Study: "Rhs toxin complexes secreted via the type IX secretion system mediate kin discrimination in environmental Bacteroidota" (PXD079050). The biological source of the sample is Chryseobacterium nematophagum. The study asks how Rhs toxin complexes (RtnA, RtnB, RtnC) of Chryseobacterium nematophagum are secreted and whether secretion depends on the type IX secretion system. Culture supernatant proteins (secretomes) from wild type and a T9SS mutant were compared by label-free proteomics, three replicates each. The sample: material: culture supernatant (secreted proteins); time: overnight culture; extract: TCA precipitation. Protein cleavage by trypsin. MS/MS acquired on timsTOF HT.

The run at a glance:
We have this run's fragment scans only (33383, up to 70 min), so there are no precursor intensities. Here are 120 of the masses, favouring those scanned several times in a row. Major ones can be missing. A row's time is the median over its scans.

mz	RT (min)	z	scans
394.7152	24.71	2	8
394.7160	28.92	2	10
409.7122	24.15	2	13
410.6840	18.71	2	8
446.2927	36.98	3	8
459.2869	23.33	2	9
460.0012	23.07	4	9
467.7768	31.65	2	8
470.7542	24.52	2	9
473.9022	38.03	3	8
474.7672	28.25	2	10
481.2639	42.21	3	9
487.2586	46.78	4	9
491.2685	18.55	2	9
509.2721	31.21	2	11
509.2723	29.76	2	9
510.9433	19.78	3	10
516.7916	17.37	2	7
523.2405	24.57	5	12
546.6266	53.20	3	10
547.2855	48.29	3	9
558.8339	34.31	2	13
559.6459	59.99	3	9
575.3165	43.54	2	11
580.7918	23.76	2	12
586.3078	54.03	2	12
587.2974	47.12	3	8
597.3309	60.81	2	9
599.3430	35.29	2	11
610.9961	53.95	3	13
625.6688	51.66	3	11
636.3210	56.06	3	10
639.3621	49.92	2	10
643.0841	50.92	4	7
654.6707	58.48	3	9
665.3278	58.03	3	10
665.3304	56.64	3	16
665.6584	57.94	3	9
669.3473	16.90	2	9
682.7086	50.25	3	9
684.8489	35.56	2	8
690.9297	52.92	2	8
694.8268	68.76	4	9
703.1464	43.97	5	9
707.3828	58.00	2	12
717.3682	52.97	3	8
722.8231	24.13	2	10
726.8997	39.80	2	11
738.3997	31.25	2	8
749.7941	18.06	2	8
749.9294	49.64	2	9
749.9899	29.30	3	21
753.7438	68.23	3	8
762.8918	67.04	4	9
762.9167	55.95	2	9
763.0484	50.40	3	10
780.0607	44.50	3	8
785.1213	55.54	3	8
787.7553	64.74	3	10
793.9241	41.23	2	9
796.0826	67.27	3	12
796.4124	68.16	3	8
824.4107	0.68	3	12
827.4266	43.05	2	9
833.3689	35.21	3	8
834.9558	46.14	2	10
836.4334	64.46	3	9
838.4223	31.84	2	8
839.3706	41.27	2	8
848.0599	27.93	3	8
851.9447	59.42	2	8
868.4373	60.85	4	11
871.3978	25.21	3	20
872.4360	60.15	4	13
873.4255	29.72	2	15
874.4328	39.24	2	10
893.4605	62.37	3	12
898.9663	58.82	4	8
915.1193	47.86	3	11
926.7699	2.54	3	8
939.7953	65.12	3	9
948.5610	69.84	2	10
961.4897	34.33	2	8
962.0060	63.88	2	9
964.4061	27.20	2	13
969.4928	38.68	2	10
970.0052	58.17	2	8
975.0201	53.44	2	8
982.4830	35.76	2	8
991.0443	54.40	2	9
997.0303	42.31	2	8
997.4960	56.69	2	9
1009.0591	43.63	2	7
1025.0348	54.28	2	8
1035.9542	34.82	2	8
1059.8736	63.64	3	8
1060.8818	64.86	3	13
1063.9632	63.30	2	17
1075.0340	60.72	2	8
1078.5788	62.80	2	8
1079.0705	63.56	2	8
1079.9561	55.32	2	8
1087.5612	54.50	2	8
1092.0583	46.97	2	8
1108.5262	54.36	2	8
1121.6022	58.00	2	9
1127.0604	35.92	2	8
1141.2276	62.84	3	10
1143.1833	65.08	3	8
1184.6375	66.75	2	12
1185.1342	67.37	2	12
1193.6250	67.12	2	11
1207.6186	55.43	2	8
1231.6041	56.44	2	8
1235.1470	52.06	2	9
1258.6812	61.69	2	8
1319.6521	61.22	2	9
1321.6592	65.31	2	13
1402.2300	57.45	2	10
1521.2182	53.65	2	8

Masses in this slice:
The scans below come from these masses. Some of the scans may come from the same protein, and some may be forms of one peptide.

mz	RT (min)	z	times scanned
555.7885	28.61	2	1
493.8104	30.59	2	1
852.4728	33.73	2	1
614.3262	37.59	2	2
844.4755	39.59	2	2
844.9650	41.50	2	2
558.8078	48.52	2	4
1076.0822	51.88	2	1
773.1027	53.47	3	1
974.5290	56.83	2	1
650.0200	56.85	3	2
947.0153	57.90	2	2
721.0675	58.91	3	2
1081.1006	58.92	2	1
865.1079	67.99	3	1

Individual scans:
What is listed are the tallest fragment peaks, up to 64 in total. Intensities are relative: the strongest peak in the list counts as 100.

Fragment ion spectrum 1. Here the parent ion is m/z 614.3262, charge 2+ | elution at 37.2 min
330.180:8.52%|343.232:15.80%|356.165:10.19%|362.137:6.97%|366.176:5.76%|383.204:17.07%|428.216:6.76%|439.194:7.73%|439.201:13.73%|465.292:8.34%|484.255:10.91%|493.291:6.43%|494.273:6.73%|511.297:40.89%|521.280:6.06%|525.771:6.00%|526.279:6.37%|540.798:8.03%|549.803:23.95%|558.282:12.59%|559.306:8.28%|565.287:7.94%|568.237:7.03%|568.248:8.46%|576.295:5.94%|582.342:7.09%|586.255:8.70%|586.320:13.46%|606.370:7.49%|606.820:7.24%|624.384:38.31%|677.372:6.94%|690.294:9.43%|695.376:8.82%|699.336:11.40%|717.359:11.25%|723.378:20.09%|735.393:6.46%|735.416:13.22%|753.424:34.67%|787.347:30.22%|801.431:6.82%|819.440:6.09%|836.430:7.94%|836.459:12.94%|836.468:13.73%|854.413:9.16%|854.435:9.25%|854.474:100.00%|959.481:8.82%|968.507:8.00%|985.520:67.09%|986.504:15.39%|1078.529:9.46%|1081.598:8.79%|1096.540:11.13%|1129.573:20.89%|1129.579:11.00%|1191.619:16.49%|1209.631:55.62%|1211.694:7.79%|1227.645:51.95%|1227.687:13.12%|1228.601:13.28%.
Annotated peaks: 356.165 [b3-H2O], 362.137 [internal MTE], 366.176 [y3-NH3], 383.204 [y3], 484.255 [y8-H2O++], 493.291 [y4-H2O], 494.273 [y4-NH3], 511.297 [y4], 540.798 [y9-H2O++], 549.803 [y9++], 586.255 [b5-H2O], 624.384 [y5], 699.336 [b6-H2O], 717.359 [b6], 735.416 [y6-H2O], 753.424 [y6], 836.459 [y7-H2O], 854.474 [y7], 959.481 [b8], 985.520 [y8], 1078.529 [b9-H2O], 1096.540 [b9], 1227.645 [prec]
ID: ELMTEIKNHL
How sure: confident
Protein: Porphobilinogen deaminase (hemC, A0A3M7LFG6)

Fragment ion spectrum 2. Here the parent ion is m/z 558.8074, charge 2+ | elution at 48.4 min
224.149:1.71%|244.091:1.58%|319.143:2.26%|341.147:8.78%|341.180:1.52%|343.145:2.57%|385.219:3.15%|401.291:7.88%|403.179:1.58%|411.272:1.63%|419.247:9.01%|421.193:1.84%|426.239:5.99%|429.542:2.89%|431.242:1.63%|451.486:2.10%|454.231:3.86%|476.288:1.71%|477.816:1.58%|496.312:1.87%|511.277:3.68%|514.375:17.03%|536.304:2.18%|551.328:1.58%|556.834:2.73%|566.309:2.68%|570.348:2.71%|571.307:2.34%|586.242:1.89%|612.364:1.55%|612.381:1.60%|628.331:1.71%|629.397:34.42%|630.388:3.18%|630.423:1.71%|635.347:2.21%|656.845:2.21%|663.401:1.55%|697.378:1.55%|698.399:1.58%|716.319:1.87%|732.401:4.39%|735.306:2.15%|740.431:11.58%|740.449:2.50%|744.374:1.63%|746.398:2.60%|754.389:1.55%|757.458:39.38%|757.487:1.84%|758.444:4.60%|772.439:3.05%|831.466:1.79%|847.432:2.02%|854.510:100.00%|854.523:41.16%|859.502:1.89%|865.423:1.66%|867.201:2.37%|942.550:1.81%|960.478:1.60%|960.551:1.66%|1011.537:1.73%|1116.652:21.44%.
Annotated peaks: 244.091 [internal QD], 341.147 [internal PQD], 401.291 [y3], 419.247 [y7-NH3++], 454.231 [internal PQDI], 514.375 [y4], 612.364 [y5-NH3], 629.397 [y5], 716.319 [b6], 740.431 [y6-NH3], 757.458 [y6], 854.510 [y7]
ID: DFPQDILIR
How sure: confident
Protein: Porphobilinogen deaminase (hemC, A0A3M7LFG6)

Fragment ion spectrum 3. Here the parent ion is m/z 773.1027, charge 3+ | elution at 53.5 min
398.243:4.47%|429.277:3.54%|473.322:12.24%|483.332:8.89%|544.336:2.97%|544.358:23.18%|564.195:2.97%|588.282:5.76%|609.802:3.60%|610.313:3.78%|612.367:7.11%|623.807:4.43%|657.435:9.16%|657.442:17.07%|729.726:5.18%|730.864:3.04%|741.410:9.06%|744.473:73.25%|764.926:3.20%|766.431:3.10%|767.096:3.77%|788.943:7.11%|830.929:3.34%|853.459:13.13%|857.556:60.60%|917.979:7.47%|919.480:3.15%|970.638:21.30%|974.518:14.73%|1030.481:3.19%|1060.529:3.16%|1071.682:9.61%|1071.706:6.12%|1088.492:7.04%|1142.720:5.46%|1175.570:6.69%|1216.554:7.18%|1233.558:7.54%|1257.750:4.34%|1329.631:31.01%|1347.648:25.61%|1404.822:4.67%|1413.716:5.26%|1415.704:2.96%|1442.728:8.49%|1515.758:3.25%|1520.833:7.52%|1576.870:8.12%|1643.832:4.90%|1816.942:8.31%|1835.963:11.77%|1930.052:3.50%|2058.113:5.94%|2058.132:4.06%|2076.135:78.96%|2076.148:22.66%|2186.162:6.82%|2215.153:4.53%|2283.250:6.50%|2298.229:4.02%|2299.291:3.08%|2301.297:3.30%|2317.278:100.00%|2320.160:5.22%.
Annotated peaks: 429.277 [y8++], 473.322 [y4], 483.332 [b4], 544.358 [y5], 588.282 [b10++], 612.367 [b5], 623.807 [b11++], 657.442 [y6], 730.864 [b13++], 741.410 [b6], 744.473 [y7], 767.096 [prec-H2O+++], 788.943 [y15++], 830.929 [b15++], 853.459 [y16++], 857.556 [y8], 917.979 [y17++], 970.638 [y9], 974.518 [y18++], 1060.529 [b9], 1071.682 [y10], 1142.720 [y11], 1175.570 [b10], 1257.750 [y12], 1329.631 [b12-H2O], 1347.648 [b12], 1404.822 [y13], 1442.728 [b13-H2O], 1576.870 [y15], 1643.832 [b15-NH3], 1816.942 [y17-H2O], 1930.052 [y18-H2O], 2058.132 [y19-H2O], 2076.135 [y19], 2186.162 [y20-H2O], 2317.278 [prec]
ID: LQKLEEGDFDATILSLAGIKR
How sure: confident
Protein: Porphobilinogen deaminase (hemC, A0A3M7LFG6)

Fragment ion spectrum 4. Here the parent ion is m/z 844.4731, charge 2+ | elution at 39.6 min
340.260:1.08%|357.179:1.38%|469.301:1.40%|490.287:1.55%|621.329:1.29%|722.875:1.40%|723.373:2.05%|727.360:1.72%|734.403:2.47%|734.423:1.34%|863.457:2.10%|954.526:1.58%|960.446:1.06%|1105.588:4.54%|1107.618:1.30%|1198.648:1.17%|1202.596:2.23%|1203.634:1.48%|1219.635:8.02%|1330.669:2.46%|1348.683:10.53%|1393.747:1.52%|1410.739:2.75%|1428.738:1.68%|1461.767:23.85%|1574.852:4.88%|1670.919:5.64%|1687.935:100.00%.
Annotated peaks: 340.260 [b3], 357.179 [internal LEN], 469.301 [b4], 490.287 [y4], 621.329 [y5], 722.875 [y13-NH3++], 723.373 [y13-NH3++ isotope], 734.403 [y6], 863.457 [y7], 954.526 [b9], 1105.588 [y10], 1198.648 [b11], 1202.596 [y11-NH3], 1219.635 [y11], 1330.669 [y12-H2O], 1348.683 [y12], 1410.739 [b13-H2O], 1428.738 [b13], 1461.767 [y13], 1574.852 [y14], 1687.935 [prec]
ID: IILENGGKELMTEIK
How sure: confident
Protein: Porphobilinogen deaminase (hemC, A0A3M7LFG6)

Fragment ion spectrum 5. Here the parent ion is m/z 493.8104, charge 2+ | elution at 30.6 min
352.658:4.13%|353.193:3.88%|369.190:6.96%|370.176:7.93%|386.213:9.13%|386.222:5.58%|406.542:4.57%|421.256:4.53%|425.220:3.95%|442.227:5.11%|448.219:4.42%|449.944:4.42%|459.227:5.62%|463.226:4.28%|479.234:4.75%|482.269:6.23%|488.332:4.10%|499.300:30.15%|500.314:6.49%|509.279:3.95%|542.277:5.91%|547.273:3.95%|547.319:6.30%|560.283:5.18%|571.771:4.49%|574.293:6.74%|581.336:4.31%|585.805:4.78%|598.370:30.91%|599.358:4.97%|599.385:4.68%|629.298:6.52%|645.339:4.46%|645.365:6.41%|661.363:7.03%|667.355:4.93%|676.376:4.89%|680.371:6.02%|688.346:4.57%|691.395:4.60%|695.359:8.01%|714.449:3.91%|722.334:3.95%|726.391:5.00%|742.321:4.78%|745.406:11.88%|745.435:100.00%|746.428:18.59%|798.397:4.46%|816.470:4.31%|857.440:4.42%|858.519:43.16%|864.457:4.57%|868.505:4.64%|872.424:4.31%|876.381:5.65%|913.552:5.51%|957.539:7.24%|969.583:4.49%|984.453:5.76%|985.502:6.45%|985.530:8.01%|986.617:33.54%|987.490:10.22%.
Annotated peaks: 369.190 [y4-NH3], 386.213 [y4], 421.256 [y8-NH3++], 482.269 [y5-NH3], 488.332 [b4], 499.300 [y5], 581.336 [y6-NH3], 598.370 [y6], 745.435 [y7], 858.519 [y8], 986.617 [prec]
ID: KIFVIGGPR
How sure: confident
Protein: Cytidine deaminase (D1631_07635, A0A3M7LB45)

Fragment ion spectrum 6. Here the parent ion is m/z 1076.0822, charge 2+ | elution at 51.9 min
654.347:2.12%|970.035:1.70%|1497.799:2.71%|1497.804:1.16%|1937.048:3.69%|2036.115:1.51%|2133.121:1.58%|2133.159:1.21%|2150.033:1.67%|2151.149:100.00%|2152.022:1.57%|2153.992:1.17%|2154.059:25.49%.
Annotated peaks: 654.347 [b6], 1497.804 [y12], 1937.048 [y16], 2036.115 [y17], 2151.149 [prec]
ID: DVPTQLPQHIELVTYLER
How sure: tentative
Protein: Porphobilinogen deaminase (hemC, A0A3M7LFG6), if the peptide is right

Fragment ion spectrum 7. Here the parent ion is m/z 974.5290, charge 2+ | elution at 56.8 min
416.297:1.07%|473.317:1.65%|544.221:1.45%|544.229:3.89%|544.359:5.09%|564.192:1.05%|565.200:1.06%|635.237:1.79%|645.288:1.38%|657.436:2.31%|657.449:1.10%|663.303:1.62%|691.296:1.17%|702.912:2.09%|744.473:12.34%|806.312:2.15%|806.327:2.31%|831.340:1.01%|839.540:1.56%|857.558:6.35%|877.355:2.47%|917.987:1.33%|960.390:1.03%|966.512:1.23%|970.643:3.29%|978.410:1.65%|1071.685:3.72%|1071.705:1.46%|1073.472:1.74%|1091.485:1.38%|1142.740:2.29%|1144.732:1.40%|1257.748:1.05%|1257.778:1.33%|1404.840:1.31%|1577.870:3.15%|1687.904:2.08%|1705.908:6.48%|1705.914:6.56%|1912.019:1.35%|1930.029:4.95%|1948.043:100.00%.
Compared with scan 3, this peptide measures about 369.24 Da lighter. Shared peaks include that scan's y7, y8, y9, y10, y11, y12, y13 and y17++. Moved by the same mass: that scan's b9 to 691.296 (b6 here), b10 to 806.327 (b7 here), b12 to 978.410 (b9 here).
Annotated peaks: 416.297 [y3], 473.317 [y4], 544.221 [b5], 544.359 [y5], 657.436 [y6], 663.303 [a6], 691.296 [b6], 702.912 [y13++], 744.473 [y7], 806.327 [b7], 839.540 [y8-H2O], 857.558 [y8], 877.355 [b8], 917.987 [y17++], 960.390 [b9-H2O], 970.643 [y9], 978.410 [b9], 1071.685 [y10], 1073.472 [b10-H2O], 1091.485 [b10], 1142.740 [y11], 1257.748 [y12], 1404.840 [y13], 1687.904 [y16-H2O], 1705.914 [y16], 1948.043 [prec]
ID: LEEGDFDATILSLAGIKR
How sure: confident
Protein: Porphobilinogen deaminase (hemC, A0A3M7LFG6)

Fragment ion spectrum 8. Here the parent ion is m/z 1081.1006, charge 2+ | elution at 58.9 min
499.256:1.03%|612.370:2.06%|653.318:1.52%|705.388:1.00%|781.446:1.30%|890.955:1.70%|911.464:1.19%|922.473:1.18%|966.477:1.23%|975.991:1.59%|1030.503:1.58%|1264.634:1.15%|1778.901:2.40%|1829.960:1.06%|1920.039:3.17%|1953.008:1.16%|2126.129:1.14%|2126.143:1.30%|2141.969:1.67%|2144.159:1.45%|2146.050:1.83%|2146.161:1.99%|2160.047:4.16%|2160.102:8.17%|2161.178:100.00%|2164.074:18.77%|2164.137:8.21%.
Annotated peaks: 612.370 [b5], 1920.039 [y18], 2161.178 [prec]
ID: LQKLEEGDFDATILSLAGIK
How sure: tentative
Protein: Porphobilinogen deaminase (hemC, A0A3M7LFG6), if the peptide is right

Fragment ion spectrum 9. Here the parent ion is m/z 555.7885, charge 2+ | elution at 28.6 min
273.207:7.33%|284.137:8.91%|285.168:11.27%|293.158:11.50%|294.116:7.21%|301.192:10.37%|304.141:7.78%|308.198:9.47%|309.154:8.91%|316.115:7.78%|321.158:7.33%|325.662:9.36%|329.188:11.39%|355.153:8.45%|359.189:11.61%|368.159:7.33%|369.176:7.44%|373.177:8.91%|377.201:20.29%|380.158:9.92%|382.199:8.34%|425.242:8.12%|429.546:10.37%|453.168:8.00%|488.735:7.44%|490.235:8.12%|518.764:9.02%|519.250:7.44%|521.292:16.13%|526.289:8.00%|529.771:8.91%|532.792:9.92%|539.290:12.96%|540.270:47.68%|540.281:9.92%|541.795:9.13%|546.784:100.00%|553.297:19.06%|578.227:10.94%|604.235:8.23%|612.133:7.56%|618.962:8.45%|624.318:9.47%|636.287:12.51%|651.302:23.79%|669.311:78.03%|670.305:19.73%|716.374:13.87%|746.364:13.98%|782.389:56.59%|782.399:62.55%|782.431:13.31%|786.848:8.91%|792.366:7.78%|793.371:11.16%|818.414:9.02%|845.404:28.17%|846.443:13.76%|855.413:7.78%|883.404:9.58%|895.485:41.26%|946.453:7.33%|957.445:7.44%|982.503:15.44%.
Annotated peaks: 301.192 [a3], 329.188 [b3], 359.189 [y3-H2O], 377.201 [y3], 425.242 [b4-NH3], 540.270 [y4], 546.784 [prec-H2O++], 553.297 [b5-H2O], 651.302 [y5-H2O], 669.311 [y5], 716.374 [b6-H2O], 782.389 [y6], 845.404 [b7-H2O], 895.485 [y7], 946.453 [b8-H2O], 982.503 [y8]
ID: QSIIEYETK
How sure: confident
Protein: Cytidine deaminase (D1631_07635, A0A3M7LB45)

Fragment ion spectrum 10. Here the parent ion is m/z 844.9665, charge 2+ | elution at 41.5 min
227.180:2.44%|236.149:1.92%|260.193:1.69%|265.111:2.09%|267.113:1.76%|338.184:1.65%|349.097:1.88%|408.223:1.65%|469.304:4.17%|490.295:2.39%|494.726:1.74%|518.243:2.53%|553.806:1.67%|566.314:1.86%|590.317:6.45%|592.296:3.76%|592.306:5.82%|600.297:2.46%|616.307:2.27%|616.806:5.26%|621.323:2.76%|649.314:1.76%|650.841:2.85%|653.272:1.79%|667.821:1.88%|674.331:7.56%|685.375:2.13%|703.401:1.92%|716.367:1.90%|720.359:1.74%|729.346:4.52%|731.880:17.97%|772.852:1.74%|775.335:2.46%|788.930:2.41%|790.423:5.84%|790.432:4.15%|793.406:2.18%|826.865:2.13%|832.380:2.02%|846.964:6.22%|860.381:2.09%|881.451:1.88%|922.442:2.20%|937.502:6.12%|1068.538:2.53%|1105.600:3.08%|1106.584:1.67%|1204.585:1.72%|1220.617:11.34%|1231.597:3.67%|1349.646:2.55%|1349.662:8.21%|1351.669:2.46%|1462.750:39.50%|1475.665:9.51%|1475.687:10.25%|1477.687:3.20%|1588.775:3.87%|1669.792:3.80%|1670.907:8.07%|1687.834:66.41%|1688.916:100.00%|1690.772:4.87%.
Relative to scan 4, the neutral mass is about 0.99 Da heavier. Recurring here: scan 4's b4, y4, y5 and y10. Moved by the same mass: scan 4's y11 to 1220.617, y12 to 1349.662, y13 to 1462.750.
Annotated peaks: 227.180 [b2], 260.193 [y2], 469.304 [b4], 490.295 [y4], 566.314 [b5-H2O], 621.323 [y5], 650.841 [b12++], 731.880 [y13++], 937.502 [b9-H2O], 1105.600 [y10], 1220.617 [y11], 1349.662 [y12], 1462.750 [y13], 1688.916 [prec]
ID: IILEN(deam)GGKELMTEIK
How sure: leaning
Protein: Porphobilinogen deaminase (hemC, A0A3M7LFG6), if the peptide is right

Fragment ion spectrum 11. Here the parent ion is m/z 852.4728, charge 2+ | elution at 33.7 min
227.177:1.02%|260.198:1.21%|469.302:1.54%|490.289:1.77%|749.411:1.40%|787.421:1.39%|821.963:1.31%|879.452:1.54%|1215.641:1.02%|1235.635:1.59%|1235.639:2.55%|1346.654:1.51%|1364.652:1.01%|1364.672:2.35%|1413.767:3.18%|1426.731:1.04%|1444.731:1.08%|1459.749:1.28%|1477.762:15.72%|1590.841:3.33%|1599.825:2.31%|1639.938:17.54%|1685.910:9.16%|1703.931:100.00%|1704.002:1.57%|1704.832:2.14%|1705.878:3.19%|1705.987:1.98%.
Relative to scan 4, the neutral mass is about 16.00 Da heavier. Shared peaks include that scan's b4 and y4. Moved by the same mass: that scan's b13 to 1444.731, y7 to 879.452, y11 to 1235.635, y12 to 1364.672, y13 to 1477.762.
Annotated peaks: 227.177 [b2], 260.198 [y2], 469.302 [b4], 490.289 [y4], 787.421 [y14-NH3++], 879.452 [y7], 1235.635 [y11], 1346.654 [y12-H2O], 1364.672 [y12], 1413.767 [y13-CH4SO], 1426.731 [b13-H2O], 1444.731 [b13], 1459.749 [y13-H2O], 1477.762 [y13], 1590.841 [y14], 1703.931 [prec]
ID: IILENGGKELM(ox)TEIK
How sure: confident
Protein: Porphobilinogen deaminase (hemC, A0A3M7LFG6)

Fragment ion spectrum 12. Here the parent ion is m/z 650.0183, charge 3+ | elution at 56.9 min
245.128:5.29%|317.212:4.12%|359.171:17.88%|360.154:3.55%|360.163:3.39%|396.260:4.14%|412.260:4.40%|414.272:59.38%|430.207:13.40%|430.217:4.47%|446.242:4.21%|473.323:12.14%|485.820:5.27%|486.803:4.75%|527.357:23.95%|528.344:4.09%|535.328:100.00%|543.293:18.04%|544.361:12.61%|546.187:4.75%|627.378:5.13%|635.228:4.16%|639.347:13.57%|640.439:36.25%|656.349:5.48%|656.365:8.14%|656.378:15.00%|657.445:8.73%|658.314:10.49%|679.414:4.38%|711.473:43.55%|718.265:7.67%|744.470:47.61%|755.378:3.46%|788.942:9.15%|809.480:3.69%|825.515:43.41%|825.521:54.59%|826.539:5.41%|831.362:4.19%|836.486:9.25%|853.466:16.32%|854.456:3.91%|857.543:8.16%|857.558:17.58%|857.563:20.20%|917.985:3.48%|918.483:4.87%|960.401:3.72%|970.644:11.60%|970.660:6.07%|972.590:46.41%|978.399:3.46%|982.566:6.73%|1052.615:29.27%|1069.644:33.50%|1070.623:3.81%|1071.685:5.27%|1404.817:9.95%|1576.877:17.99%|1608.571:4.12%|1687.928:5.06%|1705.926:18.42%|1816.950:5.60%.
The same neutral mass as scan 7, in a different charge state and at about the same time. Recurring here: that scan's y6, y7, y8, y9, y10, y13, y16 and y17++.
Annotated peaks: 473.323 [y4], 485.820 [y9++], 544.361 [y5], 657.445 [y6], 744.470 [y7], 788.942 [y15++], 853.466 [y16++], 857.558 [y8], 917.985 [y17++], 918.483 [y17++ isotope], 960.401 [b9-H2O], 970.644 [y9], 978.399 [b9], 1071.685 [y10], 1404.817 [y13], 1576.877 [y15], 1687.928 [y16-H2O], 1705.926 [y16], 1816.950 [y17-H2O]
ID: LEEGDFDATILSLAGIKR
How sure: confident
Protein: Porphobilinogen deaminase (hemC, A0A3M7LFG6)
Probably co-isolated: DLPFNAILPVAK/2 at m/z 649.38, with 414.272 [y4], 527.357 [y5], 640.439 [y6], 825.521 [y8], 972.590 [y9], 1069.644 [y10]

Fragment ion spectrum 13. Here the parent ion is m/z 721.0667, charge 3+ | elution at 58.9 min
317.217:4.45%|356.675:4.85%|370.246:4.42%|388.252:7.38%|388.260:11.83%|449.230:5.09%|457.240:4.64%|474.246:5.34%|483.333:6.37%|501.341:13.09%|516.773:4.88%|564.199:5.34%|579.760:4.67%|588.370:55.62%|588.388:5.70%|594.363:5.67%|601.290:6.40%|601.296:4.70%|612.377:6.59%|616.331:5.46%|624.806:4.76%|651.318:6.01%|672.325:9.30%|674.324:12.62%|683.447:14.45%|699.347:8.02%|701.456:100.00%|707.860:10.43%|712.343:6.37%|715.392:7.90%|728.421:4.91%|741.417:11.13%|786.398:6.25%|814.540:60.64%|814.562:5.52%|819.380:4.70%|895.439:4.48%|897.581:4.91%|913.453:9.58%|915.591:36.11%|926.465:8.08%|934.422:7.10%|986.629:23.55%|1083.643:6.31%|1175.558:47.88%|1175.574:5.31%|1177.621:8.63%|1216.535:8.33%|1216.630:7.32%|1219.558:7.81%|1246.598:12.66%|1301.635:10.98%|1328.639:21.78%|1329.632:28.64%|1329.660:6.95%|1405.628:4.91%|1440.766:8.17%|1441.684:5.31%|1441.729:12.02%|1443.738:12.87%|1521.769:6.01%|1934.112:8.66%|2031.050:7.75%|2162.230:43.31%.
Against scan 3, this peptide measures about 156.11 Da lighter. The peaks in common include that scan's b4, b5, b6 and b10. Moved by the same mass: scan 3's y4 to 317.217 (y3 here), y5 to 388.252 (y4 here), y6 to 501.341 (y5 here), y7 to 588.370 (y6 here), y8 to 701.456 (y7 here).
Annotated peaks: 317.217 [y3], 370.246 [b3], 388.252 [y4], 457.240 [b8++], 483.333 [b4], 501.341 [y5], 579.760 [b10-NH3++], 588.370 [y6], 594.363 [b5-H2O], 612.377 [b5], 674.324 [b12++], 683.447 [y7-H2O], 701.456 [y7], 715.392 [prec-NH3+++], 741.417 [b6], 814.540 [y8], 895.439 [b8-H2O], 897.581 [y9-H2O], 913.453 [b8], 915.591 [y9], 986.629 [y10], 1083.643 [y11-H2O], 1175.558 [b10], 1246.598 [b11], 1329.632 [b12-H2O], 2031.050 [y19-NH3]
ID: LQKLEEGDFDATILSLAGIK
How sure: confident
Protein: Porphobilinogen deaminase (hemC, A0A3M7LFG6)

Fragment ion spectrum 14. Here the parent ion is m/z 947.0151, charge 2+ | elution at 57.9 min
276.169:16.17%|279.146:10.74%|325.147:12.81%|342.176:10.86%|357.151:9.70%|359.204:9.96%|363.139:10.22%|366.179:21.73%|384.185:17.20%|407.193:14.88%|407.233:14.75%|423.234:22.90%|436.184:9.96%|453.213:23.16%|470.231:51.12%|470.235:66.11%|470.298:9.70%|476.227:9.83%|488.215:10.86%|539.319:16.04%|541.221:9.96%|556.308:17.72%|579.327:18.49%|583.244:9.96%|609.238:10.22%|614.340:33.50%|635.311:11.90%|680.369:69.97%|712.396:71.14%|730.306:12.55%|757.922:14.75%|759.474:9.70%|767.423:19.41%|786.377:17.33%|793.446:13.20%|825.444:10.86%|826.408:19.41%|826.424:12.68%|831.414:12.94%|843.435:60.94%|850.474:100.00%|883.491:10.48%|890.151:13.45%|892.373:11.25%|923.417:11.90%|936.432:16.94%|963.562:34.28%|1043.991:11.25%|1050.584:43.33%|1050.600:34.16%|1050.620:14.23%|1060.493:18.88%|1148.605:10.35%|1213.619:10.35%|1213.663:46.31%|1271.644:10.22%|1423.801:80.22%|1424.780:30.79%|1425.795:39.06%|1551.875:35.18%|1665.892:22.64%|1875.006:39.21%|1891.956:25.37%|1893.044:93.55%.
Annotated peaks: 276.169 [y2], 325.147 [b3-NH3], 342.176 [b3], 423.234 [y3], 453.213 [b4-NH3], 470.235 [b4], 579.327 [y5], 680.369 [b6], 712.396 [y13++], 767.423 [y14-H2O++], 793.446 [y7], 826.408 [b7-NH3], 843.435 [b7], 850.474 [y8], 963.562 [y9], 1050.600 [y10], 1213.663 [b11], 1423.801 [y13], 1551.875 [y14], 1665.892 [y15]
ID: NLNQPLYSLGITGVFTR
How sure: confident
Protein: Porphobilinogen deaminase (hemC, A0A3M7LFG6)

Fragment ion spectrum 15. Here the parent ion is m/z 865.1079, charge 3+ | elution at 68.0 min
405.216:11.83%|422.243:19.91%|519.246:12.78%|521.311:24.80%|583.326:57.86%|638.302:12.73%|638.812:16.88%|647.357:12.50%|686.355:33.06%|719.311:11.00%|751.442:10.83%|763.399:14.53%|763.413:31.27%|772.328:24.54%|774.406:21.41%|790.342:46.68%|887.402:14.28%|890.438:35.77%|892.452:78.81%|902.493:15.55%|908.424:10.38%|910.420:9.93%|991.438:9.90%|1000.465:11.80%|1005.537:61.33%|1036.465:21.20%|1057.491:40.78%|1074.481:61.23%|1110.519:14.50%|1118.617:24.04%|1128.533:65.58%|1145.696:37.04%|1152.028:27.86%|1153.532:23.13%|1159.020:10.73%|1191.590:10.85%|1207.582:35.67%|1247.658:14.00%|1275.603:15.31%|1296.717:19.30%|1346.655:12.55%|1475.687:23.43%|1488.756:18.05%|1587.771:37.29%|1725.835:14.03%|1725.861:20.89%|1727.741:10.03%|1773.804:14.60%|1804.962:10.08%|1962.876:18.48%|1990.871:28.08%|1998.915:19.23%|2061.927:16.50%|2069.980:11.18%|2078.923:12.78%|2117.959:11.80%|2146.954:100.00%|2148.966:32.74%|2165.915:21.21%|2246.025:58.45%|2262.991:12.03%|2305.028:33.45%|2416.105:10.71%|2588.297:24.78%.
Annotated peaks: 405.216 [y3-NH3], 422.243 [y3], 521.311 [y4], 719.311 [b7], 763.413 [y6], 772.328 [b8-H2O], 790.342 [b8], 887.402 [b9], 892.452 [y7], 902.493 [y16++], 1000.465 [b10], 1005.537 [y8], 1057.491 [b11], 1110.519 [b12-H2O], 1118.617 [y9], 1128.533 [b12], 1247.658 [y10], 1275.603 [b13], 1346.655 [b14], 1475.687 [b15]
ID: TLEGGC(cam)TAPIGAFAEIIENQVQFK
How sure: confident
Protein: Porphobilinogen deaminase (hemC, A0A3M7LFG6)

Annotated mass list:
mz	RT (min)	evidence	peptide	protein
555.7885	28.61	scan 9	QSIIEYETK	Cytidine deaminase (A0A3M7LB45)
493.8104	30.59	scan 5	KIFVIGGPR	Cytidine deaminase (A0A3M7LB45)
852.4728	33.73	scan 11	IILENGGKELM(ox)TEIK	hemC
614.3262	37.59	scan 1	ELMTEIKNHL	hemC
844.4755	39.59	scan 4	IILENGGKELMTEIK	hemC
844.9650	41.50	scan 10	IILEN(deam)GGKELMTEIK (uncertain)	hemC, if the peptide is right
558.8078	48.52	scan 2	DFPQDILIR	hemC
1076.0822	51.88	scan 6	DVPTQLPQHIELVTYLER (uncertain)	hemC, if the peptide is right
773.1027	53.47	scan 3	LQKLEEGDFDATILSLAGIKR	hemC
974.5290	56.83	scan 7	LEEGDFDATILSLAGIKR	hemC
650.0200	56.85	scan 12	LEEGDFDATILSLAGIKR	hemC
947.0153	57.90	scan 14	NLNQPLYSLGITGVFTR	hemC
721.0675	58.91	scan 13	LQKLEEGDFDATILSLAGIK	hemC
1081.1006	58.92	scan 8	LQKLEEGDFDATILSLAGIK (uncertain)	hemC, if the peptide is right
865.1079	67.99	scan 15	TLEGGC(cam)TAPIGAFAEIIENQVQFK	hemC

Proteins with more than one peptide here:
- Scans 1, 2, 3, 4, 7, 11, 12, 13, 14 and 15: 8 peptides of Porphobilinogen deaminase (hemC, A0A3M7LFG6). These scans cover residues 44-60, 98-106, 151-171, 229-252 and 285-302 of its 302 residues. Scans 6, 8 and 10 may belong here too.
- Scans 5 and 9: 2 peptides of Cytidine deaminase (D1631_07635, A0A3M7LB45). These scans cover residues 92-100 and 117-125 of its 160 residues.